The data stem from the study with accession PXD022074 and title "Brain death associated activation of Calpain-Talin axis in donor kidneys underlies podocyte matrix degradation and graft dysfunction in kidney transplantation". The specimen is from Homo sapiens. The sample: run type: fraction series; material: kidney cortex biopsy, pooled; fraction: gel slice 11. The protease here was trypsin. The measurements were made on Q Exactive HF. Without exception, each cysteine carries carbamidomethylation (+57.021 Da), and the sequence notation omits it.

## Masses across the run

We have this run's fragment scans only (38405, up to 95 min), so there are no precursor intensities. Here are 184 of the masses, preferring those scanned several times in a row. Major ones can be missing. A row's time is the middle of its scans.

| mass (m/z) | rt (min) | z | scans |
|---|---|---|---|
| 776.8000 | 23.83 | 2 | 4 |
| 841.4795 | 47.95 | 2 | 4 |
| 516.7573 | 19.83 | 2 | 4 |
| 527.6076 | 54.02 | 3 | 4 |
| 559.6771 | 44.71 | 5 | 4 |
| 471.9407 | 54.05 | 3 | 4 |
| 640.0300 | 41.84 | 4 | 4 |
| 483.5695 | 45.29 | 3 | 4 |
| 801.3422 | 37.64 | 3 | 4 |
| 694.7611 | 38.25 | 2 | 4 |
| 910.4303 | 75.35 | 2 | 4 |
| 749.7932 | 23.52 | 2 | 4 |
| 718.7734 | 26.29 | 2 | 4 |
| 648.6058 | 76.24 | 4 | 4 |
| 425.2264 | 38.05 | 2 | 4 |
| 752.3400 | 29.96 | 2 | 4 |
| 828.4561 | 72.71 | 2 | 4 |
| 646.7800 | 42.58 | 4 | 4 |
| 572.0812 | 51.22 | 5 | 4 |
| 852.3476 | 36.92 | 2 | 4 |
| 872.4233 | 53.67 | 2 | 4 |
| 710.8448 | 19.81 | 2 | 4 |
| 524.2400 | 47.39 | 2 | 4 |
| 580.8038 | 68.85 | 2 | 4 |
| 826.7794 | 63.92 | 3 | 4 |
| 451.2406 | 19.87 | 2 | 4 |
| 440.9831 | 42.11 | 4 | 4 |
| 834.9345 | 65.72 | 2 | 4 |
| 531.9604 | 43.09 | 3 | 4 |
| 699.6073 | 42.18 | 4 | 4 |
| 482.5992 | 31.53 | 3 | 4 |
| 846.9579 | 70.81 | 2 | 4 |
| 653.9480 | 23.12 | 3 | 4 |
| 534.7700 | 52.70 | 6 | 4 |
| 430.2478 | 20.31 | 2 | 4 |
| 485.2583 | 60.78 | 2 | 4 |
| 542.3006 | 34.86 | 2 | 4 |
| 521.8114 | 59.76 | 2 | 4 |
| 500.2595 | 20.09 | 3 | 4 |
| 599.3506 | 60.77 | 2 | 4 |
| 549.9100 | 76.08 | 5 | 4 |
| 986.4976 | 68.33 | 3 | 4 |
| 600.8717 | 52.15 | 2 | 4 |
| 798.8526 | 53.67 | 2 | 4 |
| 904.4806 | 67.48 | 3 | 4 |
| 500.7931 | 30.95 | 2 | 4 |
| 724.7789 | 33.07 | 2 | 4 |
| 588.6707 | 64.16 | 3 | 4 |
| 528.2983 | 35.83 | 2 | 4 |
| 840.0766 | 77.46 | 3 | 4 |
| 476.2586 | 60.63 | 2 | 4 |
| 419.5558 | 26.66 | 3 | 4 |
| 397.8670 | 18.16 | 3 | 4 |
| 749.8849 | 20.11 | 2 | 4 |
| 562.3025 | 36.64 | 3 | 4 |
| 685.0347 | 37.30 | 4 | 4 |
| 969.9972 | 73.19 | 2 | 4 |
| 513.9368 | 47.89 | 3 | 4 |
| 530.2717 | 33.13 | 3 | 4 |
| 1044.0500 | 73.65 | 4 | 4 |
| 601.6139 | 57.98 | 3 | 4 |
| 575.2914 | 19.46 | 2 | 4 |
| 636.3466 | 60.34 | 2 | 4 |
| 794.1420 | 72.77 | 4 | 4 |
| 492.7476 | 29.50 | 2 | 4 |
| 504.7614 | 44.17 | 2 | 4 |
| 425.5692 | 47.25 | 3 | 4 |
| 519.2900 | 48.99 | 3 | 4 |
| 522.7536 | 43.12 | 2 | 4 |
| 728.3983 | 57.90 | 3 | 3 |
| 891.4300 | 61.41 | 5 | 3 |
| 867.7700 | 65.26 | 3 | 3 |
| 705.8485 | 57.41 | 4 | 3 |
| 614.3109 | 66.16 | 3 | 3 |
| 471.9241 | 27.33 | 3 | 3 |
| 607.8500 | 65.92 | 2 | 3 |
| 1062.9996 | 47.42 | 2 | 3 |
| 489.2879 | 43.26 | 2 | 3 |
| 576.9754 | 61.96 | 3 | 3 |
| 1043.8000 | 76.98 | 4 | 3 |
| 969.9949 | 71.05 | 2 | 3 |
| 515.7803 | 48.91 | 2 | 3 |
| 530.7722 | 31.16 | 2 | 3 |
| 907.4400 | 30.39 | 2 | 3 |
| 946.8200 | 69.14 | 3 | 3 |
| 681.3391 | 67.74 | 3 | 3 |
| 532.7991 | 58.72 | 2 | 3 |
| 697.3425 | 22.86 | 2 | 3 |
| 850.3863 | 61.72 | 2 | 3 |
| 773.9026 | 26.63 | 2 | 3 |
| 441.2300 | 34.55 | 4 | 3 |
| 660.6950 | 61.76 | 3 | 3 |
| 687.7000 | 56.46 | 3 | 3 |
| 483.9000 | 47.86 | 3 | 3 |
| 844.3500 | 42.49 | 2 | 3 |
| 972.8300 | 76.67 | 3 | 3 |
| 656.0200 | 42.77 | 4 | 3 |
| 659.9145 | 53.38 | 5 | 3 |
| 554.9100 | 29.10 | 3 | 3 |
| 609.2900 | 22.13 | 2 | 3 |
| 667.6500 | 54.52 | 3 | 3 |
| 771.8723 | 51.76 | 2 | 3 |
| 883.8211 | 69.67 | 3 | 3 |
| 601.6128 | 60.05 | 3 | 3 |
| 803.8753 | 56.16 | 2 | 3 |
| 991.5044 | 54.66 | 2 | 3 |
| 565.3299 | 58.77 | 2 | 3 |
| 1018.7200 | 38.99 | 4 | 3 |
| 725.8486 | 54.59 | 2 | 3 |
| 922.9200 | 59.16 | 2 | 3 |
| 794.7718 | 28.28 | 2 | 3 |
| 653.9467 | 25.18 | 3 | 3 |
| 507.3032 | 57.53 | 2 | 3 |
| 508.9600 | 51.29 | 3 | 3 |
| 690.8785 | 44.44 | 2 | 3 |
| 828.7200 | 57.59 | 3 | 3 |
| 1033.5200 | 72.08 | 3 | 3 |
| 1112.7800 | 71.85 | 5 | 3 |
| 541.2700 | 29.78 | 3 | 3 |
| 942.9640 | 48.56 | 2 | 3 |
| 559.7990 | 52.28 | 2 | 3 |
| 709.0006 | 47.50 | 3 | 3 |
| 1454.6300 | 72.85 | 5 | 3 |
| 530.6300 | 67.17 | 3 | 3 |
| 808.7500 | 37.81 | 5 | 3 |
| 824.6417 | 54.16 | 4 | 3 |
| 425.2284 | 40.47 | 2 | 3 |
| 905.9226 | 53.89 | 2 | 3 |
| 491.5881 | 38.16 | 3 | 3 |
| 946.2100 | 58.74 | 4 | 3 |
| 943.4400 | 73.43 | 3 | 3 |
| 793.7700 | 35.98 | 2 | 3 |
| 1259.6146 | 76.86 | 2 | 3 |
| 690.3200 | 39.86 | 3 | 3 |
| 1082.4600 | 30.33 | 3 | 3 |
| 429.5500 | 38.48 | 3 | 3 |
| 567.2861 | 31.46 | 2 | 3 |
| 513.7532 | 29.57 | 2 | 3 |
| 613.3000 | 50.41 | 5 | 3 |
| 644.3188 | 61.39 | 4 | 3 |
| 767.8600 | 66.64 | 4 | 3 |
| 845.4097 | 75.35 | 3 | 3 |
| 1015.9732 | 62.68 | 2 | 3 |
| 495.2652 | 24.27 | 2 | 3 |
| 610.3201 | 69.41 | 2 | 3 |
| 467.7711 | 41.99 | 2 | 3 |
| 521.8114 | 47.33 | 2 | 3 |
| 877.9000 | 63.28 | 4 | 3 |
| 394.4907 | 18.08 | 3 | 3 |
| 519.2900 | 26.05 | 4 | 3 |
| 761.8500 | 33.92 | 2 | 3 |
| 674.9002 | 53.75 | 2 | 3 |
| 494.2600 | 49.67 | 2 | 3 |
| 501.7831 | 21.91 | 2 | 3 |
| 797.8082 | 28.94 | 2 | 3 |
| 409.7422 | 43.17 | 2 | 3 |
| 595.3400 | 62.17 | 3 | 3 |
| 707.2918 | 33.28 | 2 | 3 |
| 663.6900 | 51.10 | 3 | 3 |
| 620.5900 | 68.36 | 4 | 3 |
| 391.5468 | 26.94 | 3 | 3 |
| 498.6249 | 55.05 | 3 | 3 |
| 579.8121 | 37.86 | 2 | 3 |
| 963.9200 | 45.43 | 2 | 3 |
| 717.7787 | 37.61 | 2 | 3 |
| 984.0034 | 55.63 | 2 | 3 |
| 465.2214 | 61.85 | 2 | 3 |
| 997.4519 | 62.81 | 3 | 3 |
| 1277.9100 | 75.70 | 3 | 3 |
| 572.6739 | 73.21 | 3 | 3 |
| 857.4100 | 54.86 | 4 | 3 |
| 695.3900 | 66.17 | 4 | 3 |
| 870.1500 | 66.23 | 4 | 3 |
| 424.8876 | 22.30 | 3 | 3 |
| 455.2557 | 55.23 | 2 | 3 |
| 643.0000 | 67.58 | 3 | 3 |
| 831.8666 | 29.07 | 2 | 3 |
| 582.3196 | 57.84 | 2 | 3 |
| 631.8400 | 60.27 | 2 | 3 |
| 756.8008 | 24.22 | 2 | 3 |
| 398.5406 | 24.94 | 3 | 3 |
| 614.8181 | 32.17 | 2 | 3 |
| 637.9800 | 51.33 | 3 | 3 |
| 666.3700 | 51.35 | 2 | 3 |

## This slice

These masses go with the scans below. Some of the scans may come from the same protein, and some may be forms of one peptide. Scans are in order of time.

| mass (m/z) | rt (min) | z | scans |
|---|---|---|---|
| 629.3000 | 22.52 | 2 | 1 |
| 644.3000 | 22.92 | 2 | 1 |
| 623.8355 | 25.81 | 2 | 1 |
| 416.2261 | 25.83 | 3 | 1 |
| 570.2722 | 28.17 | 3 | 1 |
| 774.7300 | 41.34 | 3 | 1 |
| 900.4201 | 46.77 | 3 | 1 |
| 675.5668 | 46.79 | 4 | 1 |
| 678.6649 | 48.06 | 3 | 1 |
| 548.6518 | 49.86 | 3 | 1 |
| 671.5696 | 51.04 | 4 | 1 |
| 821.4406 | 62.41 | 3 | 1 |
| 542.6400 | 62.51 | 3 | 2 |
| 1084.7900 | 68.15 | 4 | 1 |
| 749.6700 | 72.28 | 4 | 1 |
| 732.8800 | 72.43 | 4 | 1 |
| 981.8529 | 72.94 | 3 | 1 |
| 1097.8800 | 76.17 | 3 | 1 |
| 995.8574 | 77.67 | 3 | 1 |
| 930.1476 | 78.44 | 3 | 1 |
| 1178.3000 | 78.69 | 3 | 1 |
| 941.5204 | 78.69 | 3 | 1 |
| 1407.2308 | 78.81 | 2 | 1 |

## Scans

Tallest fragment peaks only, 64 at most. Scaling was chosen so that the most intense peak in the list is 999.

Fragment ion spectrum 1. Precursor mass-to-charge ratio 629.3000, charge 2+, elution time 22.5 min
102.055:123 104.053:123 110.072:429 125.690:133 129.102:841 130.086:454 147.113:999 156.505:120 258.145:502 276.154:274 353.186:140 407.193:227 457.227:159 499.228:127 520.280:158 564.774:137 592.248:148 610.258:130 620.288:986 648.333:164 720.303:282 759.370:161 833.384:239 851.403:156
Suggested sequence: EGGTHQQLMEK
P(correct): 0.99
Close rivals: none found
Protein: Antigen peptide transporter 1 (TAP1, Q03518)
Labelled peaks:
102.055 123 a1
104.053 123 immonium M
110.072 429 immonium H
125.690 133 unassigned
129.102 841 y1-H2O
130.086 454 y1-NH3
147.113 999 y1
156.505 120 unassigned
258.145 502 y2-H2O
276.154 274 y2
353.186 140 unassigned
407.193 227 y3
457.227 159 y7 2+
499.228 127 unassigned
520.280 158 y4
564.774 137 y10 2+
592.248 148 b6-H2O
610.258 130 b6
620.288 986 p-H2O 2+
648.333 164 y5
720.303 282 b7-H2O
759.370 161 y6-NH3
833.384 239 b8-H2O
851.403 156 b8

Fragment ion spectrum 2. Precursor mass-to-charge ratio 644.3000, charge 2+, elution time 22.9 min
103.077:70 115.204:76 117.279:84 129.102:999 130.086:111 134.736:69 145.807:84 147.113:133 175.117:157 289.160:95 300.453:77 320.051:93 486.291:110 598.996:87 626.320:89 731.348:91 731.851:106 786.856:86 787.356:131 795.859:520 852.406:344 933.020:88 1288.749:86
Suggested sequence: unknown

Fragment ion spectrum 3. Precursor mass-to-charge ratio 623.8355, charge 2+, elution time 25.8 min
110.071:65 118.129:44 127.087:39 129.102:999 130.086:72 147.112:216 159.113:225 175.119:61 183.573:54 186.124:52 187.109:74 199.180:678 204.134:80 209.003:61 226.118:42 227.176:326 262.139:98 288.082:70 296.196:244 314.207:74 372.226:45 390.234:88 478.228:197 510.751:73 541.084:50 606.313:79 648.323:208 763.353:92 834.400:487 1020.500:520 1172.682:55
Suggested sequence: ILSVADSNKDGK
P(correct): 0.99
Close rivals: none found
Protein: Plastin-1 (PLS1, Q14651)
Labelled peaks:
110.071 65 unassigned
118.129 44 unassigned
127.087 39 unassigned
129.102 999 y1-H2O
130.086 72 y1-NH3
147.112 216 y1
159.113 225 unassigned
175.119 61 unassigned
183.573 54 unassigned
186.124 52 y2-H2O
187.109 74 y2-NH3
199.180 678 a2
204.134 80 y2
209.003 61 unassigned
226.118 42 unassigned
227.176 326 b2
262.139 98 unassigned
288.082 70 unassigned
296.196 244 b3-H2O
314.207 74 b3
372.226 45 unassigned
390.234 88 unassigned
478.228 197 unassigned
510.751 73 y10 2+
541.084 50 unassigned
606.313 79 unassigned
648.323 208 y6
763.353 92 y7
834.400 487 y8
1020.500 520 y10
1172.682 55 unassigned

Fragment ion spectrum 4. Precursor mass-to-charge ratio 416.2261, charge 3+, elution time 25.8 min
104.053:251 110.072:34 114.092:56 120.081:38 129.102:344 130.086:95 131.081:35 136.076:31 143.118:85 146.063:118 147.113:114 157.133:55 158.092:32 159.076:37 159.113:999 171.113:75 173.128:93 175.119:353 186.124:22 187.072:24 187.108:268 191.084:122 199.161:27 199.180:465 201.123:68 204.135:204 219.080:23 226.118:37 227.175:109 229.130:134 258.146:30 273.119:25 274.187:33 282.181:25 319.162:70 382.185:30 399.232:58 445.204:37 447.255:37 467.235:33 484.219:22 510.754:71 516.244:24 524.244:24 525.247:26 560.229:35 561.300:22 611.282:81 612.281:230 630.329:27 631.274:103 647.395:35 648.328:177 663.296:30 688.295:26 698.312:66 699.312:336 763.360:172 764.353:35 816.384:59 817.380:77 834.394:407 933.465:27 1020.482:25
The same neutral mass as scan 3, in a different charge state and at about the same time. Shared peaks include that scan's b2, y1, y2, y6, y7, y8, y10 and y10 2+.
Suggested sequence: ILSVADSNKDGK
P(correct): 0.99
Close rivals: none found
Protein: Plastin-1 (PLS1, Q14651)
Labelled peaks:
104.053 251 unassigned
110.072 34 unassigned
114.092 56 unassigned
120.081 38 unassigned
129.102 344 y1-H2O
130.086 95 y1-NH3
131.081 35 unassigned
136.076 31 unassigned
143.118 85 unassigned
146.063 118 unassigned
147.113 114 y1
157.133 55 unassigned
158.092 32 unassigned
159.076 37 unassigned
159.113 999 unassigned
171.113 75 unassigned
173.128 93 unassigned
175.119 353 unassigned
186.124 22 y2-H2O
187.072 24 unassigned
187.108 268 y2-NH3
191.084 122 unassigned
199.161 27 unassigned
199.180 465 a2
201.123 68 unassigned
204.135 204 y2
219.080 23 unassigned
226.118 37 unassigned
227.175 109 b2
229.130 134 unassigned
258.146 30 internal SVA
273.119 25 unassigned
274.187 33 unassigned
282.181 25 unassigned
319.162 70 y3
382.185 30 y7 2+
399.232 58 unassigned
445.204 37 internal DSNK
447.255 37 y4
467.235 33 y9 2+
484.219 22 unassigned
510.754 71 y10 2+
516.244 24 unassigned
524.244 24 unassigned
525.247 26 unassigned
560.229 35 unassigned
561.300 22 y5
611.282 81 unassigned
612.281 230 unassigned
630.329 27 y6-H2O
631.274 103 unassigned
647.395 35 unassigned
648.328 177 y6
663.296 30 unassigned
688.295 26 unassigned
698.312 66 unassigned
699.312 336 unassigned
763.360 172 y7
764.353 35 unassigned
816.384 59 y8-H2O
817.380 77 y8-NH3
834.394 407 y8
933.465 27 y9
1020.482 25 y10

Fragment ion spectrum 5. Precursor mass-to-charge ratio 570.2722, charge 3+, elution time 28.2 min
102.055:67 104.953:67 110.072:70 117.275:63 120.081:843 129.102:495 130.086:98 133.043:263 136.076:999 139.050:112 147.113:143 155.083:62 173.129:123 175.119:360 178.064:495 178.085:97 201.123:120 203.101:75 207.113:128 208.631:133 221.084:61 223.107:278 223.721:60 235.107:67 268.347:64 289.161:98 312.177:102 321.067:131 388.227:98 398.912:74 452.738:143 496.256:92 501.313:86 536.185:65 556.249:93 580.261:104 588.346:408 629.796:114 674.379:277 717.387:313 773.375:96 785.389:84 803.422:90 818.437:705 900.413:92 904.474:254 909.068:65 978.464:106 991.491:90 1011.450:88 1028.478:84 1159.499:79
Suggested sequence: YSSIVMQDTKDEHR
P(correct): 0.99
Close rivals: none found
Protein: Armadillo-like helical domain-containing protein 3 (ARMH3, Q5T2E6)
Labelled peaks:
102.055 67 immonium E
104.953 67 unassigned
110.072 70 immonium H
117.275 63 unassigned
120.081 843 unassigned
129.102 495 unassigned
130.086 98 unassigned
133.043 263 unassigned
136.076 999 immonium Y
139.050 112 unassigned
147.113 143 unassigned
155.083 62 unassigned
173.129 123 unassigned
175.119 360 y1
178.064 495 unassigned
178.085 97 unassigned
201.123 120 unassigned
203.101 75 unassigned
207.113 128 unassigned
208.631 133 unassigned
221.084 61 unassigned
223.107 278 a2
223.721 60 unassigned
235.107 67 unassigned
268.347 64 unassigned
289.161 98 unassigned
312.177 102 y2
321.067 131 unassigned
388.227 98 unassigned
398.912 74 unassigned
452.738 143 unassigned
496.256 92 unassigned
501.313 86 unassigned
536.185 65 unassigned
556.249 93 y4
580.261 104 y9 2+
588.346 408 unassigned
629.796 114 y10 2+
674.379 277 unassigned
717.387 313 unassigned
773.375 96 y13 2+
785.389 84 y6
803.422 90 unassigned
818.437 705 unassigned
900.413 92 y7
904.474 254 unassigned
909.068 65 unassigned
978.464 106 unassigned
991.491 90 unassigned
1011.450 88 y8-NH3
1028.478 84 y8
1159.499 79 y9
Probably mixed in: CCTESLVNR, 2+, precursor 569.75. Ions: y2 289.161, b2 321.067, y3 388.227, y4 501.313, y5 588.346, y6 717.387, y7 818.437, y8 978.464

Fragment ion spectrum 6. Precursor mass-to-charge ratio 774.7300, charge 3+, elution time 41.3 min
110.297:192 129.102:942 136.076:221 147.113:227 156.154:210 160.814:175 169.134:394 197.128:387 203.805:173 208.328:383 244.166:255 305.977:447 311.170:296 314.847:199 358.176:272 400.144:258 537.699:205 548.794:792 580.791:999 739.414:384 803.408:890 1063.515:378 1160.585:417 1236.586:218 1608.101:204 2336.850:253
Suggested sequence: VPVN[Deamidated]WSHVNKPPYPALGGNM[Oxidation]K
P(correct): 0.35
Close rivals: VPVNWSHVN[Deamidated]KPPYPALGGNM[Oxidation]K, probability 0.25; VPVNWSHVNKPPYPALGGNM[Oxidation]K via the M+1 peak, probability 0.25
Protein: Plastin-1 (PLS1, Q14651)
Labelled peaks (best match):
110.297 192 unassigned
129.102 942 y1-H2O
136.076 221 immonium Y
147.113 227 y1
156.154 210 unassigned
160.814 175 unassigned
169.134 394 a2
197.128 387 b2
203.805 173 unassigned
208.328 383 unassigned
244.166 255 unassigned
305.977 447 unassigned
311.170 296 unassigned
314.847 199 unassigned
358.176 272 internal PPY
400.144 258 unassigned
537.699 205 unassigned
548.794 792 y11-CH4SO 2+
580.791 999 y11 2+
739.414 384 y8-CH4SO
803.408 890 y8
1063.515 378 y10
1160.585 417 y11
1236.586 218 unassigned
1608.101 204 unassigned
2336.850 253 unassigned

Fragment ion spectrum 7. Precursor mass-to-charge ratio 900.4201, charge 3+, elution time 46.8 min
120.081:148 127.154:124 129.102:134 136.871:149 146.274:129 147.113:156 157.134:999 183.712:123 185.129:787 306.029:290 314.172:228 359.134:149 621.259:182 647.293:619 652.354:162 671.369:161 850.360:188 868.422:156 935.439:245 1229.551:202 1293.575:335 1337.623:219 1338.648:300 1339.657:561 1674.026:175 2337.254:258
Suggested sequence: ALENDPDCKHLIPM[Oxidation]NPNDDSLFK
P(correct): 0.60
Close rivals: none found
Protein: Plastin-1 (PLS1, Q14651), if the peptide is right
Labelled peaks:
120.081 148 immonium F
127.154 124 unassigned
129.102 134 y1-H2O
136.871 149 unassigned
146.274 129 unassigned
147.113 156 y1
157.134 999 a2
183.712 123 unassigned
185.129 787 b2
306.029 290 unassigned
314.172 228 b3
359.134 149 unassigned
621.259 182 unassigned
647.293 619 b11 2+
652.354 162 unassigned
671.369 161 unassigned
850.360 188 unassigned
868.422 156 unassigned
935.439 245 y8
1229.551 202 unassigned
1293.575 335 b11
1337.623 219 unassigned
1338.648 300 unassigned
1339.657 561 unassigned
1674.026 175 unassigned
2337.254 258 unassigned

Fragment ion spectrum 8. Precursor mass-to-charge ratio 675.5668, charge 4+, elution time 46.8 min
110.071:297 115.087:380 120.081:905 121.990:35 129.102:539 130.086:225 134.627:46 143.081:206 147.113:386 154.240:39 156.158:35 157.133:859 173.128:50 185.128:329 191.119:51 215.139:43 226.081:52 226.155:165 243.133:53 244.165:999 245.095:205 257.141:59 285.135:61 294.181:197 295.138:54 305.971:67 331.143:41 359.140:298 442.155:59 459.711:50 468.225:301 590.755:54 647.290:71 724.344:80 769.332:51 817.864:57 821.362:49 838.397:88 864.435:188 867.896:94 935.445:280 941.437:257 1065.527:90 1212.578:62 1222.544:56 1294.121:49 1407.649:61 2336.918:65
Suggested sequence: ALENDPDCKHLIPM[Oxidation]NPNDDSLFK
P(correct): 0.90
Close rivals: none found
Protein: Plastin-1 (PLS1, Q14651)
Labelled peaks:
110.071 297 immonium H
115.087 380 unassigned
120.081 905 immonium F
121.990 35 unassigned
129.102 539 y1-H2O
130.086 225 y1-NH3
134.627 46 unassigned
143.081 206 unassigned
147.113 386 y1
154.240 39 unassigned
156.158 35 unassigned
157.133 859 a2
173.128 50 unassigned
185.128 329 b2
191.119 51 unassigned
215.139 43 internal LE-CO
226.081 52 unassigned
226.155 165 unassigned
243.133 53 internal LE
244.165 999 unassigned
245.095 205 internal PM[Oxidation]
257.141 59 unassigned
285.135 61 unassigned
294.181 197 y2
295.138 54 unassigned
305.971 67 unassigned
331.143 41 unassigned
359.140 298 internal PM[Oxidation]N
442.155 59 internal NDPD
459.711 50 y8-NH3 2+
468.225 301 y8 2+
590.755 54 b10 2+
647.290 71 b11 2+
724.344 80 y6
769.332 51 unassigned
817.864 57 unassigned
821.362 49 y7-NH3
838.397 88 y7
864.435 188 unassigned
867.896 94 unassigned
935.445 280 y8
941.437 257 unassigned
1065.527 90 unassigned
1212.578 62 unassigned
1222.544 56 unassigned
1294.121 49 unassigned
1407.649 61 unassigned
2336.918 65 unassigned

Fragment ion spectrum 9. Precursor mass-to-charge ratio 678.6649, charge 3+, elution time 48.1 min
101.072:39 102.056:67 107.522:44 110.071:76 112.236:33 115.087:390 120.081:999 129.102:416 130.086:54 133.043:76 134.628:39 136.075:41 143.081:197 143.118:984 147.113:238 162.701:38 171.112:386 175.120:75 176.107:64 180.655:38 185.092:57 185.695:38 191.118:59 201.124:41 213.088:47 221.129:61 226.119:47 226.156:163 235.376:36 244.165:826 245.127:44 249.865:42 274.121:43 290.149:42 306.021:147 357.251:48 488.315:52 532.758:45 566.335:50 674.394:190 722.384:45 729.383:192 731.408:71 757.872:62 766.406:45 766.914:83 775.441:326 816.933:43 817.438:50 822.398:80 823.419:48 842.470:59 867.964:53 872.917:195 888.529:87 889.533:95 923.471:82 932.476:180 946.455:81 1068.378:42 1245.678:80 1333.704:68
Suggested sequence: AAMDNSEIAGEKK[Acetyl]SAQWR
P(correct): 0.30
Close rivals: none found
Protein: MICOS complex subunit MIC60 (IMMT, Q16891), if the peptide is right
Labelled peaks:
101.072 39 immonium Q
102.056 67 immonium E
107.522 44 unassigned
110.071 76 unassigned
112.236 33 unassigned
115.087 390 a2
120.081 999 unassigned
129.102 416 unassigned
130.086 54 unassigned
133.043 76 unassigned
134.628 39 unassigned
136.075 41 unassigned
143.081 197 b2
143.118 984 immonium K(ac)
147.113 238 unassigned
162.701 38 unassigned
171.112 386 unassigned
175.120 75 y1
176.107 64 unassigned
180.655 38 unassigned
185.092 57 unassigned
185.695 38 unassigned
191.118 59 unassigned
201.124 41 unassigned
213.088 47 unassigned
221.129 61 unassigned
226.119 47 unassigned
226.156 163 unassigned
235.376 36 unassigned
244.165 826 unassigned
245.127 44 y3 2+
249.865 42 unassigned
274.121 43 b3
290.149 42 unassigned
306.021 147 unassigned
357.251 48 unassigned
488.315 52 unassigned
532.758 45 unassigned
566.335 50 unassigned
674.394 190 unassigned
722.384 45 unassigned
729.383 192 unassigned
731.408 71 unassigned
757.872 62 y13-NH3 2+
766.406 45 y13 2+
766.914 83 y13 2+ isotope
775.441 326 unassigned
816.933 43 unassigned
817.438 50 y6
822.398 80 unassigned
823.419 48 y14 2+
842.470 59 unassigned
867.964 53 unassigned
872.917 195 unassigned
888.529 87 unassigned
889.533 95 unassigned
923.471 82 unassigned
932.476 180 unassigned
946.455 81 y16 2+
1068.378 42 unassigned
1245.678 80 unassigned
1333.704 68 unassigned

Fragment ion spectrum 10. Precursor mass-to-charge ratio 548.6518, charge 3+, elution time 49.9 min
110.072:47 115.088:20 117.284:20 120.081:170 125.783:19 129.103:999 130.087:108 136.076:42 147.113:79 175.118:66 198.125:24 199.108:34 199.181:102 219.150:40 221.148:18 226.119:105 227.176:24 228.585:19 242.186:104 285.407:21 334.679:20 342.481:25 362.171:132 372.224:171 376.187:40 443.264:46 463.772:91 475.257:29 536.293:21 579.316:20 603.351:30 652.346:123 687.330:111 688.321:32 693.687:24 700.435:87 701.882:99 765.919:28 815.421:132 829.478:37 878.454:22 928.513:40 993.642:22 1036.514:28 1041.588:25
Suggested sequence: LKVFDLLKDEAPQK
P(correct): 0.99
Close rivals: none found
Protein: Probable bifunctional dTTP/UTP pyrophosphatase/methyltransferase protein (ASMTL, O95671)
Labelled peaks:
110.072 47 unassigned
115.088 20 unassigned
117.284 20 unassigned
120.081 170 immonium F
125.783 19 unassigned
129.103 999 y1-H2O
130.087 108 y1-NH3
136.076 42 unassigned
147.113 79 y1
175.118 66 unassigned
198.125 24 unassigned
199.108 34 unassigned
199.181 102 unassigned
219.150 40 unassigned
221.148 18 unassigned
226.119 105 unassigned
227.176 24 unassigned
228.585 19 unassigned
242.186 104 b2
285.407 21 unassigned
334.679 20 unassigned
342.481 25 unassigned
362.171 132 internal VFD
372.224 171 y3
376.187 40 internal FDL
443.264 46 y4
463.772 91 unassigned
475.257 29 internal VFDL
536.293 21 unassigned
579.316 20 unassigned
603.351 30 b5
652.346 123 y11 2+
687.330 111 y6
688.321 32 unassigned
693.687 24 unassigned
700.435 87 unassigned
701.882 99 y12 2+
765.919 28 y13 2+
815.421 132 y7
829.478 37 unassigned
878.454 22 unassigned
928.513 40 y8
993.642 22 unassigned
1036.514 28 unassigned
1041.588 25 y9

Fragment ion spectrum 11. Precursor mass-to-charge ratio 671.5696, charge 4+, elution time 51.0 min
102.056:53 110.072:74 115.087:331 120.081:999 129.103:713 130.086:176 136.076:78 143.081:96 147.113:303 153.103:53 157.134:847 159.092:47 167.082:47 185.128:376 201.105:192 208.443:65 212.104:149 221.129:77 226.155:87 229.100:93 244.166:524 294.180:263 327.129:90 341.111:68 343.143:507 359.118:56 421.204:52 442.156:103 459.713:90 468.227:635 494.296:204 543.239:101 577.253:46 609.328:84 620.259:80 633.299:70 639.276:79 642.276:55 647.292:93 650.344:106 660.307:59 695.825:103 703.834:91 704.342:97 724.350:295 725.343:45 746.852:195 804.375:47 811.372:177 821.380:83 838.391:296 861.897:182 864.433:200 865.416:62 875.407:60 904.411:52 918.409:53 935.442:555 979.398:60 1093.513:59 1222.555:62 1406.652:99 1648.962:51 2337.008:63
Against scan 8, this peptide measures about 15.99 Da lighter. The peaks in common include scan 8's b2, b11 2+, y1, y2, y6, y7, y8 and y8 2+.
Suggested sequence: ALENDPDCKHLIPMNPNDDSLFK
P(correct): 0.99
Close rivals: none found
Protein: Plastin-1 (PLS1, Q14651)
Labelled peaks:
102.056 53 immonium E
110.072 74 immonium H
115.087 331 unassigned
120.081 999 immonium F
129.103 713 y1-H2O
130.086 176 y1-NH3
136.076 78 unassigned
143.081 96 unassigned
147.113 303 y1
153.103 53 unassigned
157.134 847 a2
159.092 47 unassigned
167.082 47 unassigned
185.128 376 b2
201.105 192 internal PM-CO
208.443 65 unassigned
212.104 149 internal NP
221.129 77 unassigned
226.155 87 unassigned
229.100 93 internal PM
244.166 524 unassigned
294.180 263 y2
327.129 90 internal NDP
341.111 68 unassigned
343.143 507 internal PMN
359.118 56 internal END
421.204 52 unassigned
442.156 103 internal NDPD
459.713 90 y8-NH3 2+
468.227 635 y8 2+
494.296 204 y4
543.239 101 b5
577.253 46 unassigned
609.328 84 y5
620.259 80 unassigned
633.299 70 unassigned
639.276 79 unassigned
642.276 55 unassigned
647.292 93 b11 2+
650.344 106 unassigned
660.307 59 unassigned
695.825 103 y12 2+
703.834 91 b12 2+
704.342 97 b12 2+ isotope
724.350 295 y6
725.343 45 unassigned
746.852 195 unassigned
804.375 47 unassigned
811.372 177 unassigned
821.380 83 unassigned
838.391 296 y7
861.897 182 unassigned
864.433 200 unassigned
865.416 62 unassigned
875.407 60 unassigned
904.411 52 unassigned
918.409 53 y8-NH3
935.442 555 y8
979.398 60 unassigned
1093.513 59 unassigned
1222.555 62 unassigned
1406.652 99 b12
1648.962 51 unassigned
2337.008 63 unassigned

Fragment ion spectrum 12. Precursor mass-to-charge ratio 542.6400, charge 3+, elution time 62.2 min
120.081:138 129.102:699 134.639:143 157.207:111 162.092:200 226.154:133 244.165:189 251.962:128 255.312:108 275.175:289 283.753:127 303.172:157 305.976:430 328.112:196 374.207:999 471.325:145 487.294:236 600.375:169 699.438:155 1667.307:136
Suggested sequence: [Delta:H(2)C(2)]-IYALPDDLVEVKPK
P(correct): 0.90
Close rivals: none found
Protein: Plastin-1 (PLS1, Q14651)
Labelled peaks:
120.081 138 unassigned
129.102 699 y1-H2O
134.639 143 unassigned
157.207 111 unassigned
162.092 200 unassigned
226.154 133 y2-H2O
244.165 189 y2
251.962 128 unassigned
255.312 108 unassigned
275.175 289 a2
283.753 127 unassigned
303.172 157 b2
305.976 430 unassigned
328.112 196 internal PDD
374.207 999 b3
471.325 145 y4
487.294 236 b4
600.375 169 y5
699.438 155 y6
1667.307 136 unassigned

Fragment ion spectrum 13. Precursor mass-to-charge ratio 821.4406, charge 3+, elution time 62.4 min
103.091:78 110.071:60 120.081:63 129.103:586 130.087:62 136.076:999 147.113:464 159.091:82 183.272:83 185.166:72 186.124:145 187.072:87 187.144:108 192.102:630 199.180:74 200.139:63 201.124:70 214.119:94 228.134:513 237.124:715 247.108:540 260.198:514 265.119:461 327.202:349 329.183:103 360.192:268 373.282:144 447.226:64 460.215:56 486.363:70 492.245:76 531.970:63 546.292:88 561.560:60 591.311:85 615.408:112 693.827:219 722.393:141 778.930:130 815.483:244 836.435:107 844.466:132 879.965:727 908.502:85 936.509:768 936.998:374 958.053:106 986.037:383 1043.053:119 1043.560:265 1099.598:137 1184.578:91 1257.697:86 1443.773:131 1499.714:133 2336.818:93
Suggested sequence: YTLNVLSDLGEGEKVNDEIIIK
P(correct): 0.99
Close rivals: none found
Protein: Plastin-1 (PLS1, Q14651)
Labelled peaks:
103.091 78 unassigned
110.071 60 unassigned
120.081 63 unassigned
129.103 586 y1-H2O
130.087 62 y1-NH3
136.076 999 immonium Y
147.113 464 y1
159.091 82 unassigned
183.272 83 unassigned
185.166 72 unassigned
186.124 145 internal NV-CO
187.072 87 internal GE
187.144 108 y3 2+
192.102 630 unassigned
199.180 74 unassigned
200.139 63 internal LN-CO
201.124 70 internal LS
214.119 94 internal NV
228.134 513 internal LN
237.124 715 a2
247.108 540 b2-H2O
260.198 514 y2
265.119 461 b2
327.202 349 internal LNV
329.183 103 internal TLN
360.192 268 b3-H2O
373.282 144 y3
447.226 64 unassigned
460.215 56 unassigned
486.363 70 y4
492.245 76 b4
531.970 63 unassigned
546.292 88 unassigned
561.560 60 unassigned
591.311 85 b5
615.408 112 y5
693.827 219 unassigned
722.393 141 y13 2+
778.930 130 y14 2+
815.483 244 unassigned
836.435 107 y15 2+
844.466 132 y7
879.965 727 y16 2+
908.502 85 unassigned
936.509 768 y17 2+
936.998 374 unassigned
958.053 106 unassigned
986.037 383 y18 2+
1043.053 119 y19 2+
1043.560 265 y19 2+ isotope
1099.598 137 y20 2+
1184.578 91 unassigned
1257.697 86 y11
1443.773 131 y13
1499.714 133 unassigned
2336.818 93 unassigned

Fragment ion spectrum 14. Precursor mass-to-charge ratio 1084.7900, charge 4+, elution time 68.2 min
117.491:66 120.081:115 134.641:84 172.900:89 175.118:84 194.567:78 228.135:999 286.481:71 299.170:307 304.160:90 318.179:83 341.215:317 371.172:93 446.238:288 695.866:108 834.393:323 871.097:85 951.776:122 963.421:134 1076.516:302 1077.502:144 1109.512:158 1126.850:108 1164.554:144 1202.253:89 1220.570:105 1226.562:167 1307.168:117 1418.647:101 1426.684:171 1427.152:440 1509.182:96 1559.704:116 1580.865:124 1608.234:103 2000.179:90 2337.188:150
Suggested sequence: LNLAFVANLFNTYPCLHKPNNN[Deamidated]DIDMNLLEGESKEER via the M+2 peak
P(correct): 0.20
Close rivals: LNLAFVANLFNTYPCLHKPNN[Deamidated]NDIDMNLLEGESKEER via the M+2 peak, probability 0.20; LNLAFVANLFNTYPCLHKPN[Deamidated]NNDIDMNLLEGESKEER via the M+2 peak, probability 0.20; LNLAFVANLFNTYPCLHKPNNNDIDMN[Deamidated]LLEGESKEER via the M+2 peak, probability 0.20
Protein: Plastin-1 (PLS1, Q14651)
Labelled peaks (best match):
117.491 66 unassigned
120.081 115 immonium F
134.641 84 unassigned
172.900 89 unassigned
175.118 84 y1
194.567 78 unassigned
228.135 999 b2
286.481 71 unassigned
299.170 307 internal NLA
304.160 90 y2
318.179 83 internal AFV
341.215 317 b3
371.172 93 internal PCL
446.238 288 internal NLAF
695.866 108 unassigned
834.393 323 y7
871.097 85 unassigned
951.776 122 y24 3+
963.421 134 y8
1076.516 302 y9
1077.502 144 unassigned
1109.512 158 y19 2+
1126.850 108 y28 3+
1164.554 144 y29 3+
1202.253 89 unassigned
1220.570 105 unassigned
1226.562 167 unassigned
1307.168 117 unassigned
1418.647 101 y24-NH3 2+
1426.684 171 unassigned
1427.152 440 y24 2+
1509.182 96 unassigned
1559.704 116 unassigned
1580.865 124 unassigned
1608.234 103 unassigned
2000.179 90 unassigned
2337.188 150 unassigned

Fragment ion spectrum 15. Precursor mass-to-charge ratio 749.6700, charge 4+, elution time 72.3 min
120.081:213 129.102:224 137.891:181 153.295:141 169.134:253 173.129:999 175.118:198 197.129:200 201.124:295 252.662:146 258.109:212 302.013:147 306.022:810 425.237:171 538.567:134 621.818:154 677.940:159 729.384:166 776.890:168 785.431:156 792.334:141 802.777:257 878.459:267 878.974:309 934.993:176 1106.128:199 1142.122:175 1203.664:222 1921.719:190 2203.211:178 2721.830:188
Suggested sequence: SISTSLPVLDLIDAIAPNAVRQEM[Oxidation]IRR via the M+1 peak
P(correct): 0.60
Close rivals: none found
Protein: Plastin-1 (PLS1, Q14651), if the peptide is right
Labelled peaks:
120.081 213 unassigned
129.102 224 unassigned
137.891 181 unassigned
153.295 141 unassigned
169.134 253 unassigned
173.129 999 a2
175.118 198 y1
197.129 200 unassigned
201.124 295 b2
252.662 146 unassigned
258.109 212 unassigned
302.013 147 unassigned
306.022 810 unassigned
425.237 171 internal PVLD
538.567 134 unassigned
621.818 154 unassigned
677.940 159 unassigned
729.384 166 unassigned
776.890 168 unassigned
785.431 156 b8
792.334 141 unassigned
802.777 257 y21 3+
878.459 267 y15 2+
878.974 309 unassigned
934.993 176 y16 2+
1106.128 199 unassigned
1142.122 175 unassigned
1203.664 222 y21 2+
1921.719 190 unassigned
2203.211 178 unassigned
2721.830 188 unassigned

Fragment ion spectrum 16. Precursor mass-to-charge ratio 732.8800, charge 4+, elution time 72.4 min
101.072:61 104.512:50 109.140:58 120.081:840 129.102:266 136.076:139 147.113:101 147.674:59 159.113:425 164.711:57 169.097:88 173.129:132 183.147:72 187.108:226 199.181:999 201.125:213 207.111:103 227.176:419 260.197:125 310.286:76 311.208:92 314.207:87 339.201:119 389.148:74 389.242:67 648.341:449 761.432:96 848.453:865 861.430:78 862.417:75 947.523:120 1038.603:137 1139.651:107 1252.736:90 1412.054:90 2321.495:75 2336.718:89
Suggested sequence: ILSVADSNKDGKISFEEFVSLMQELK via the M+1 peak
P(correct): 0.50
Close rivals: ILSVADSN[Deamidated]KDGKISFEEFVSLMQELK, probability 0.40
Protein: Plastin-1 (PLS1, Q14651)
Labelled peaks (best match):
101.072 61 immonium Q
104.512 50 unassigned
109.140 58 unassigned
120.081 840 immonium F
129.102 266 y1-H2O
136.076 139 unassigned
147.113 101 y1
147.674 59 unassigned
159.113 425 internal SV-CO
164.711 57 unassigned
169.097 88 internal SV-H2O
173.129 132 internal LS-CO
183.147 72 unassigned
187.108 226 internal SV
199.181 999 a2
201.125 213 internal LS
207.111 103 unassigned
227.176 419 b2
260.197 125 y2
310.286 76 unassigned
311.208 92 unassigned
314.207 87 b3
339.201 119 unassigned
389.148 74 internal MQE
389.242 67 y3
648.341 449 y5
761.432 96 y6
848.453 865 y7
861.430 78 unassigned
862.417 75 unassigned
947.523 120 y8
1038.603 137 unassigned
1139.651 107 unassigned
1252.736 90 unassigned
1412.054 90 unassigned
2321.495 75 unassigned
2336.718 89 unassigned

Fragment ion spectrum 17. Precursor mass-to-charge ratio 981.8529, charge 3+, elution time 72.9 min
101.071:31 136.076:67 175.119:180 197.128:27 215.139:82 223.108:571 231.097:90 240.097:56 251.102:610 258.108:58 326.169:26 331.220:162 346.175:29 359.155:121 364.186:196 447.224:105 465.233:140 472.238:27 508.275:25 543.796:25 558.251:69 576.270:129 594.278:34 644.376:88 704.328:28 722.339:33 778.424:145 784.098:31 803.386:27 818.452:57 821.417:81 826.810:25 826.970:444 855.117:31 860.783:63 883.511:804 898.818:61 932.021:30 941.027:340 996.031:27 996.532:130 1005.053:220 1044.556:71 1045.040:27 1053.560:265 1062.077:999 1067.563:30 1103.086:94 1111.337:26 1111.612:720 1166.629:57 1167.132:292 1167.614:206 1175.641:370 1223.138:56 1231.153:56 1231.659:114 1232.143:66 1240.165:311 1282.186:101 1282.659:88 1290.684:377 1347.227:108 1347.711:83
Suggested sequence: SYLTEQVNQDLPKEVLAELEALERR
P(correct): 0.99
Close rivals: none found
Protein: Phosphoenolpyruvate carboxykinase [GTP], mitochondrial (PCK2, Q16822)
Labelled peaks:
101.071 31 immonium Q
136.076 67 immonium Y
175.119 180 y1
197.128 27 internal LT-H2O
215.139 82 internal LT
223.108 571 a2
231.097 90 internal TE
240.097 56 internal EQ-H2O
251.102 610 b2
258.108 58 internal EQ
326.169 26 internal DLP
331.220 162 y2
346.175 29 b3-H2O
359.155 121 internal TEQ
364.186 196 b3
447.224 105 b4-H2O
465.233 140 b4
472.238 27 internal LTEQ
508.275 25 y8 2+
543.796 25 y9 2+
558.251 69 unassigned
576.270 129 b5-H2O
594.278 34 b5
644.376 88 y5
704.328 28 b6-H2O
722.339 33 b6
778.424 145 unassigned
784.098 31 unassigned
803.386 27 b7-H2O
818.452 57 y14-NH3 2+
821.417 81 unassigned
826.810 25 unassigned
826.970 444 y14 2+
855.117 31 unassigned
860.783 63 unassigned
883.511 804 y15 2+
898.818 61 unassigned
932.021 30 y16-H2O 2+
941.027 340 y16 2+
996.031 27 unassigned
996.532 130 y17-NH3 2+
1005.053 220 y17 2+
1044.556 71 unassigned
1045.040 27 unassigned
1053.560 265 y18-NH3 2+
1062.077 999 y18 2+
1067.563 30 unassigned
1103.086 94 y19-NH3 2+
1111.337 26 unassigned
1111.612 720 y19 2+
1166.629 57 y20-H2O 2+
1167.132 292 y20-NH3 2+
1167.614 206 unassigned
1175.641 370 y20 2+
1223.138 56 unassigned
1231.153 56 y21-H2O 2+
1231.659 114 y21-NH3 2+
1232.143 66 unassigned
1240.165 311 y21 2+
1282.186 101 y22-NH3 2+
1282.659 88 unassigned
1290.684 377 y22 2+
1347.227 108 y23 2+
1347.711 83 unassigned

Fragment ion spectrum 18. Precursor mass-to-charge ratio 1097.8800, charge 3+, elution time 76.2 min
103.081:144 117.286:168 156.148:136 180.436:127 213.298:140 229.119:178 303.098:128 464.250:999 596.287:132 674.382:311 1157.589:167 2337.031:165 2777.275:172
Suggested sequence: IDIDNSGYVSDYELQDLFKEASLPLPGYK via the M+2 peak
P(correct): 0.45
Close rivals: IDIDNSGYVSDYELQ[Deamidated]DLFKEASLPLPGYK via the M+1 peak, probability 0.05; IDIDN[Deamidated]SGYVSDYELQDLFKEASLPLPGYK via the M+1 peak, probability 0.05
Protein: Plastin-1 (PLS1, Q14651), if the peptide is right
Labelled peaks (best match):
103.081 144 unassigned
117.286 168 unassigned
156.148 136 unassigned
180.436 127 unassigned
213.298 140 unassigned
229.119 178 b2
303.098 128 unassigned
464.250 999 y4
596.287 132 unassigned
674.382 311 y6
1157.589 167 unassigned
2337.031 165 unassigned
2777.275 172 unassigned

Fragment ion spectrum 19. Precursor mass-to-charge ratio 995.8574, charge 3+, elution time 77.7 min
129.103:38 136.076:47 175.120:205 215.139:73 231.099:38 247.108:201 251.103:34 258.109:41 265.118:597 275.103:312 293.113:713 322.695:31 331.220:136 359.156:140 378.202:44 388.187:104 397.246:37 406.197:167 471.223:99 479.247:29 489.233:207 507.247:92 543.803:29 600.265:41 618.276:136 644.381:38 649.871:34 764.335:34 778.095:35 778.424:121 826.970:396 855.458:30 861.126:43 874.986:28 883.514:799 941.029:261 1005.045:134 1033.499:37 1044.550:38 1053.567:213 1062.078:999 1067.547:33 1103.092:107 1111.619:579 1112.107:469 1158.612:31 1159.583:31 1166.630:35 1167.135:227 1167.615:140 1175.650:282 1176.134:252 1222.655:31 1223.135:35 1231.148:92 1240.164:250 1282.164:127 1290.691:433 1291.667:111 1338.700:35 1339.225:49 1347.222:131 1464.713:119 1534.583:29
Relative to scan 17, this peptide measures about 42.01 Da heavier. The peaks in common include scan 17's y16 2+, y17 2+, y18 2+, y19 2+, y20 2+, y21 2+, y22 2+ and y23 2+. Shifted by that mass: scan 17's b2 to 293.113, b3 to 406.197, b4 to 507.247, b6 to 764.335.
Suggested sequence: [Acetyl]-SYLTEQVNQDLPKEVLAELEALERR
P(correct): 0.80
Close rivals: none found
Protein: Phosphoenolpyruvate carboxykinase [GTP], mitochondrial (PCK2, Q16822), if the peptide is right
Labelled peaks:
129.103 38 unassigned
136.076 47 immonium Y
175.120 205 y1
215.139 73 internal LT
231.099 38 internal TE
247.108 201 unassigned
251.103 34 unassigned
258.109 41 internal EQ
265.118 597 a2
275.103 312 b2-H2O
293.113 713 b2
322.695 31 y5 2+
331.220 136 y2
359.156 140 internal TEQ
378.202 44 a3
388.187 104 b3-H2O
397.246 37 unassigned
406.197 167 b3
471.223 99 internal EQVN
479.247 29 a4
489.233 207 b4-H2O
507.247 92 b4
543.803 29 y9 2+
600.265 41 unassigned
618.276 136 b5-H2O
644.381 38 y5
649.871 34 y11 2+
764.335 34 b6
778.095 35 unassigned
778.424 121 unassigned
826.970 396 y14 2+
855.458 30 unassigned
861.126 43 unassigned
874.986 28 y15-NH3 2+
883.514 799 y15 2+
941.029 261 y16 2+
1005.045 134 y17 2+
1033.499 37 unassigned
1044.550 38 unassigned
1053.567 213 y18-NH3 2+
1062.078 999 y18 2+
1067.547 33 unassigned
1103.092 107 y19-NH3 2+
1111.619 579 y19 2+
1112.107 469 unassigned
1158.612 31 unassigned
1159.583 31 unassigned
1166.630 35 y20-H2O 2+
1167.135 227 y20-NH3 2+
1167.615 140 unassigned
1175.650 282 y20 2+
1176.134 252 unassigned
1222.655 31 unassigned
1223.135 35 unassigned
1231.148 92 y21-H2O 2+
1240.164 250 y21 2+
1282.164 127 y22-NH3 2+
1290.691 433 y22 2+
1291.667 111 unassigned
1338.700 35 y23-NH3 2+
1339.225 49 unassigned
1347.222 131 y23 2+
1464.713 119 unassigned
1534.583 29 unassigned

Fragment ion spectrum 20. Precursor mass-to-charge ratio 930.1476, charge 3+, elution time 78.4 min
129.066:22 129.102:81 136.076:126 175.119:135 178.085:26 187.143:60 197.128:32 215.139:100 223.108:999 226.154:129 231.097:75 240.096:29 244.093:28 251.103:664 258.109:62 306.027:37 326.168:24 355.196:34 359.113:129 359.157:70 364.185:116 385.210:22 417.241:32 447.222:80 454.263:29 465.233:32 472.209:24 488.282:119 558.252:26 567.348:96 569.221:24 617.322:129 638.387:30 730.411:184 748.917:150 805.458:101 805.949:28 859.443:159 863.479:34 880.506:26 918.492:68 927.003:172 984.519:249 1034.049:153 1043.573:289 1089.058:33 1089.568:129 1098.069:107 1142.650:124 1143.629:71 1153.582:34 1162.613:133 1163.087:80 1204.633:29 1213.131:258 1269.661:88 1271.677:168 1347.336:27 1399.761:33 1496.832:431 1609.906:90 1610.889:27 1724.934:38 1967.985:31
Compared with scan 17, the neutral mass is about 155.12 Da lighter. Recurring here: that scan's b2, b3, b4 and y1. Shifted by that mass, divided by the ion's charge: that scan's y18 2+ to 984.519 (y17 2+ here), y19 2+ to 1034.049 (y18 2+ here), y20 2+ to 1098.069 (y19 2+ here), y21 2+ to 1162.613 (y20 2+ here), y22 2+ to 1213.131 (y21 2+ here).
Suggested sequence: SYLTEQVN[Deamidated]QDLPKEVLAELEALER
P(correct): 0.98
Close rivals: none found
Protein: Phosphoenolpyruvate carboxykinase [GTP], mitochondrial (PCK2, Q16822)
Labelled peaks:
129.066 22 unassigned
129.102 81 unassigned
136.076 126 immonium Y
175.119 135 y1
178.085 26 unassigned
187.143 60 internal LT-CO
197.128 32 internal LT-H2O
215.139 100 internal LT
223.108 999 a2
226.154 129 internal PK
231.097 75 internal TE
240.096 29 internal EQ-H2O
244.093 28 internal N[Deamidated]Q
251.103 664 b2
258.109 62 internal EQ
306.027 37 unassigned
326.168 24 internal DLP
355.196 34 internal PKE
359.113 129 unassigned
359.157 70 internal TEQ
364.185 116 b3
385.210 22 unassigned
417.241 32 y3
447.222 80 b4-H2O
454.263 29 internal DLPK
465.233 32 b4
472.209 24 unassigned
488.282 119 y4
558.252 26 unassigned
567.348 96 internal PKEVL
569.221 24 unassigned
617.322 129 y5
638.387 30 internal PKEVLA
730.411 184 y6
748.917 150 y13 2+
805.458 101 y14 2+
805.949 28 unassigned
859.443 159 y7
863.479 34 unassigned
880.506 26 unassigned
918.492 68 y16-NH3 2+
927.003 172 y16 2+
984.519 249 y17 2+
1034.049 153 y18 2+
1043.573 289 y9
1089.058 33 y19-H2O 2+
1089.568 129 y19-NH3 2+
1098.069 107 y19 2+
1142.650 124 y10
1143.629 71 unassigned
1153.582 34 y20-H2O 2+
1162.613 133 y20 2+
1163.087 80 unassigned
1204.633 29 y21-NH3 2+
1213.131 258 y21 2+
1269.661 88 y22 2+
1271.677 168 y11
1347.336 27 unassigned
1399.761 33 y12
1496.832 431 y13
1609.906 90 y14
1610.889 27 unassigned
1724.934 38 y15
1967.985 31 unassigned

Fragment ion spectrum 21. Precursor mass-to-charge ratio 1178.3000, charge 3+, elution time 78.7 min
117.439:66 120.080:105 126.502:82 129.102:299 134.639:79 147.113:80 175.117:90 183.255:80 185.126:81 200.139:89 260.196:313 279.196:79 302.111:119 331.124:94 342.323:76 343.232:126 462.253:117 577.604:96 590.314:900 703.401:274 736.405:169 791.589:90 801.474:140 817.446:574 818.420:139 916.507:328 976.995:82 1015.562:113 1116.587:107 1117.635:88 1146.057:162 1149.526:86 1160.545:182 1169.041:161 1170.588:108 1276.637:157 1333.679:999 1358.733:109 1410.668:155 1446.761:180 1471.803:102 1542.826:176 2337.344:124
Suggested sequence: KLTPFTISENLNLALNSASAIGCTVVNIGASDLK via the M+1 peak
P(correct): 0.80
Close rivals: KLTPFTISENLNLALN[Deamidated]SASAIGCTVVNIGASDLK, probability 0.05
Protein: Plastin-1 (PLS1, Q14651)
Labelled peaks (best match):
117.439 66 unassigned
120.080 105 immonium F
126.502 82 unassigned
129.102 299 y1-H2O
134.639 79 unassigned
147.113 80 y1
175.117 90 unassigned
183.255 80 unassigned
185.126 81 internal LA
200.139 89 unassigned
260.196 313 y2
279.196 79 unassigned
302.111 119 unassigned
331.124 94 internal SEN
342.323 76 unassigned
343.232 126 b3
462.253 117 y4
577.604 96 unassigned
590.314 900 y6
703.401 274 y7
736.405 169 b13 2+
791.589 90 unassigned
801.474 140 b7
817.446 574 y8
818.420 139 unassigned
916.507 328 y9
976.995 82 unassigned
1015.562 113 y10
1116.587 107 unassigned
1117.635 88 unassigned
1146.057 162 unassigned
1149.526 86 unassigned
1160.545 182 unassigned
1169.041 161 unassigned
1170.588 108 unassigned
1276.637 157 y12
1333.679 999 y13
1358.733 109 b12
1410.668 155 unassigned
1446.761 180 y14
1471.803 102 b13
1542.826 176 b14
2337.344 124 unassigned

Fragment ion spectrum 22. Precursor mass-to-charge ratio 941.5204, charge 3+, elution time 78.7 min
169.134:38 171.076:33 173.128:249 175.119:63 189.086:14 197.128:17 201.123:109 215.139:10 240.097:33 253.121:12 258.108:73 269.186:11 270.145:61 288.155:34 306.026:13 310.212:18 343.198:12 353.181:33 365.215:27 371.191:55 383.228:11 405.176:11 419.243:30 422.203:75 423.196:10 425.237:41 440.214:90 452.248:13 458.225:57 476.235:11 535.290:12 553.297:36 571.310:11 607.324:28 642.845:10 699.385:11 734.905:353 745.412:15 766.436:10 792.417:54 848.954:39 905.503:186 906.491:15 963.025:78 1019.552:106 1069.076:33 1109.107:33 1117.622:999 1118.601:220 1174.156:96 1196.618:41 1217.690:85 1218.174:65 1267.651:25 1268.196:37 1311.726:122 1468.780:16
Suggested sequence: SISTSLPVLDLIDAIAPNAVRQEMIR
P(correct): 0.99
Close rivals: none found
Protein: Plastin-1 (PLS1, Q14651)
Labelled peaks:
169.134 38 internal PV-CO
171.076 33 internal ST-H2O
173.128 249 a2
175.119 63 y1
189.086 14 internal ST
197.128 17 internal PV
201.123 109 b2
215.139 10 unassigned
240.097 33 internal QE-H2O
253.121 12 unassigned
258.108 73 internal QE
269.186 11 unassigned
270.145 61 b3-H2O
288.155 34 b3
306.026 13 unassigned
310.212 18 internal LPV
343.198 12 unassigned
353.181 33 unassigned
365.215 27 unassigned
371.191 55 b4-H2O
383.228 11 unassigned
405.176 11 unassigned
419.243 30 y3
422.203 75 unassigned
423.196 10 unassigned
425.237 41 internal PVLD
440.214 90 unassigned
452.248 13 unassigned
458.225 57 b5-H2O
476.235 11 b5
535.290 12 unassigned
553.297 36 unassigned
571.310 11 b6-H2O
607.324 28 y10 2+
642.845 10 y11 2+
699.385 11 y12 2+
734.905 353 y13 2+
745.412 15 unassigned
766.436 10 unassigned
792.417 54 y14 2+
848.954 39 y15 2+
905.503 186 y16 2+
906.491 15 unassigned
963.025 78 y17 2+
1019.552 106 y18 2+
1069.076 33 y19 2+
1109.107 33 y20-NH3 2+
1117.622 999 y20 2+
1118.601 220 unassigned
1174.156 96 y21 2+
1196.618 41 y10-NH3
1217.690 85 y22 2+
1218.174 65 unassigned
1267.651 25 y11-NH3
1268.196 37 b24 2+
1311.726 122 y24 2+
1468.780 16 y13

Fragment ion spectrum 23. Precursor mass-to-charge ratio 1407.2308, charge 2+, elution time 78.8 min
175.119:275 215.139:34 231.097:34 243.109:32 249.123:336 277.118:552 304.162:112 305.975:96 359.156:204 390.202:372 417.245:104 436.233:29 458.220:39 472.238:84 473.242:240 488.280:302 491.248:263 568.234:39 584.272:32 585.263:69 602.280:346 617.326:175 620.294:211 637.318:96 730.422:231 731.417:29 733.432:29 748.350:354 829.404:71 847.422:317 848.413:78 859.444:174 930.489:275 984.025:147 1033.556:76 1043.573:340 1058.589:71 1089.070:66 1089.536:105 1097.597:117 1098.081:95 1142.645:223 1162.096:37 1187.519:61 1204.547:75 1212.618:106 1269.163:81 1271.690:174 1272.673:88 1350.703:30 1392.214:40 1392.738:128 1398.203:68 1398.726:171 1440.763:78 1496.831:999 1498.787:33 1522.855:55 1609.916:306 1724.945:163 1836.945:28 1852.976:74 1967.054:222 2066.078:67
Against scan 20, the neutral mass is about 25.03 Da heavier. Shared peaks include scan 20's y6, y7, y9, y10, y11, y13, y14 and y15.
Suggested sequence: [Delta:H(2)C(2)]-SYLTEQVNQDLPKEVLAELEALER
P(correct): 0.90
Close rivals: none found
Protein: Phosphoenolpyruvate carboxykinase [GTP], mitochondrial (PCK2, Q16822)
Labelled peaks:
175.119 275 y1
215.139 34 internal LT
231.097 34 internal TE
243.109 32 internal NQ
249.123 336 a2
277.118 552 b2
304.162 112 y2
305.975 96 unassigned
359.156 204 internal TEQ
390.202 372 b3
417.245 104 y3
436.233 29 unassigned
458.220 39 unassigned
472.238 84 internal LTEQ
473.242 240 b4-H2O
488.280 302 y4
491.248 263 b4
568.234 39 unassigned
584.272 32 unassigned
585.263 69 unassigned
602.280 346 b5-H2O
617.326 175 y5
620.294 211 b5
637.318 96 unassigned
730.422 231 y6
731.417 29 unassigned
733.432 29 unassigned
748.350 354 b6
829.404 71 b7-H2O
847.422 317 b7
848.413 78 unassigned
859.444 174 y7
930.489 275 y8
984.025 147 y17 2+
1033.556 76 y18 2+
1043.573 340 y9
1058.589 71 unassigned
1089.070 66 y19-NH3 2+
1089.536 105 b9
1097.597 117 y19 2+
1098.081 95 unassigned
1142.645 223 y10
1162.096 37 y20 2+
1187.519 61 b10-NH3
1204.547 75 b10
1212.618 106 y21 2+
1269.163 81 y22 2+
1271.690 174 y11
1272.673 88 unassigned
1350.703 30 y23 2+
1392.214 40 unassigned
1392.738 128 unassigned
1398.203 68 p-H2O 2+
1398.726 171 p-NH3 2+
1440.763 78 unassigned
1496.831 999 y13
1498.787 33 unassigned
1522.855 55 unassigned
1609.916 306 y14
1724.945 163 y15
1836.945 28 unassigned
1852.976 74 y16
1967.054 222 y17
2066.078 67 y18

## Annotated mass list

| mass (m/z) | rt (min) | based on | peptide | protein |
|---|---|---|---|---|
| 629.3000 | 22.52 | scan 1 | EGGTHQQLMEK | TAP1 |
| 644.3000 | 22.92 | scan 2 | unknown | - |
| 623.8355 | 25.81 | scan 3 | ILSVADSNKDGK | PLS1 |
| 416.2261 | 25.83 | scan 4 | ILSVADSNKDGK | PLS1 |
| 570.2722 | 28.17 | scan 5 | YSSIVMQDTKDEHR | ARMH3 |
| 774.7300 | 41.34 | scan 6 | VPVN[Deamidated]WSHVNKPPYPALGGNM[Oxidation]K (uncertain) | PLS1 |
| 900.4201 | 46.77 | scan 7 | ALENDPDCKHLIPM[Oxidation]NPNDDSLFK (uncertain) | PLS1, if the peptide is right |
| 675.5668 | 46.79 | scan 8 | ALENDPDCKHLIPM[Oxidation]NPNDDSLFK | PLS1 |
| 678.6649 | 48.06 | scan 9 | AAMDNSEIAGEKK[Acetyl]SAQWR (only a guess) | IMMT, if the peptide is right |
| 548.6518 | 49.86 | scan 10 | LKVFDLLKDEAPQK | ASMTL |
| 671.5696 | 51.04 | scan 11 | ALENDPDCKHLIPMNPNDDSLFK | PLS1 |
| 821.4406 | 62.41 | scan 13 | YTLNVLSDLGEGEKVNDEIIIK | PLS1 |
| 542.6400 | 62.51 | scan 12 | [Delta:H(2)C(2)]-IYALPDDLVEVKPK | PLS1 |
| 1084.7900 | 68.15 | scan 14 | LNLAFVANLFNTYPCLHKPNNN[Deamidated]DIDMNLLEGESKEER via the M+2 peak (uncertain) | PLS1 |
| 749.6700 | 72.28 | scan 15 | SISTSLPVLDLIDAIAPNAVRQEM[Oxidation]IRR via the M+1 peak (uncertain) | PLS1, if the peptide is right |
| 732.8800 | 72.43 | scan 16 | ILSVADSNKDGKISFEEFVSLMQELK via the M+1 peak (uncertain) | PLS1 |
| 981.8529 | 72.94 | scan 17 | SYLTEQVNQDLPKEVLAELEALERR | PCK2 |
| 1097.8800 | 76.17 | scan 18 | IDIDNSGYVSDYELQDLFKEASLPLPGYK via the M+2 peak (only a guess) | PLS1, if the peptide is right |
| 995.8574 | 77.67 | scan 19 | [Acetyl]-SYLTEQVNQDLPKEVLAELEALERR (uncertain) | PCK2, if the peptide is right |
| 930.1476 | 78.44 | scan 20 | SYLTEQVN[Deamidated]QDLPKEVLAELEALER | PCK2 |
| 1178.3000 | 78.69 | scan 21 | KLTPFTISENLNLALNSASAIGCTVVNIGASDLK via the M+1 peak (uncertain) | PLS1 |
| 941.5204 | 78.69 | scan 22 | SISTSLPVLDLIDAIAPNAVRQEMIR | PLS1 |
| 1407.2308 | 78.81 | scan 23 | [Delta:H(2)C(2)]-SYLTEQVNQDLPKEVLAELEALER | PCK2 |

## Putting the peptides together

- Scans 3, 4, 6, 8, 11, 12, 13, 14, 16, 21 and 22: 9 peptides of Plastin-1 (PLS1, Q14651). These scans cover residues 59-84, 135-157, 186-219, 363-399, 436-456, 503-524, 546-571 and 598-611 of its 629 residues. Scans 7, 15 and 18 may belong here too.
- Scans 17, 20 and 23: 2 peptides of Phosphoenolpyruvate carboxykinase [GTP], mitochondrial (PCK2, Q16822). These scans cover residues 612-636 of its 640 residues. Scan 19 may belong here too.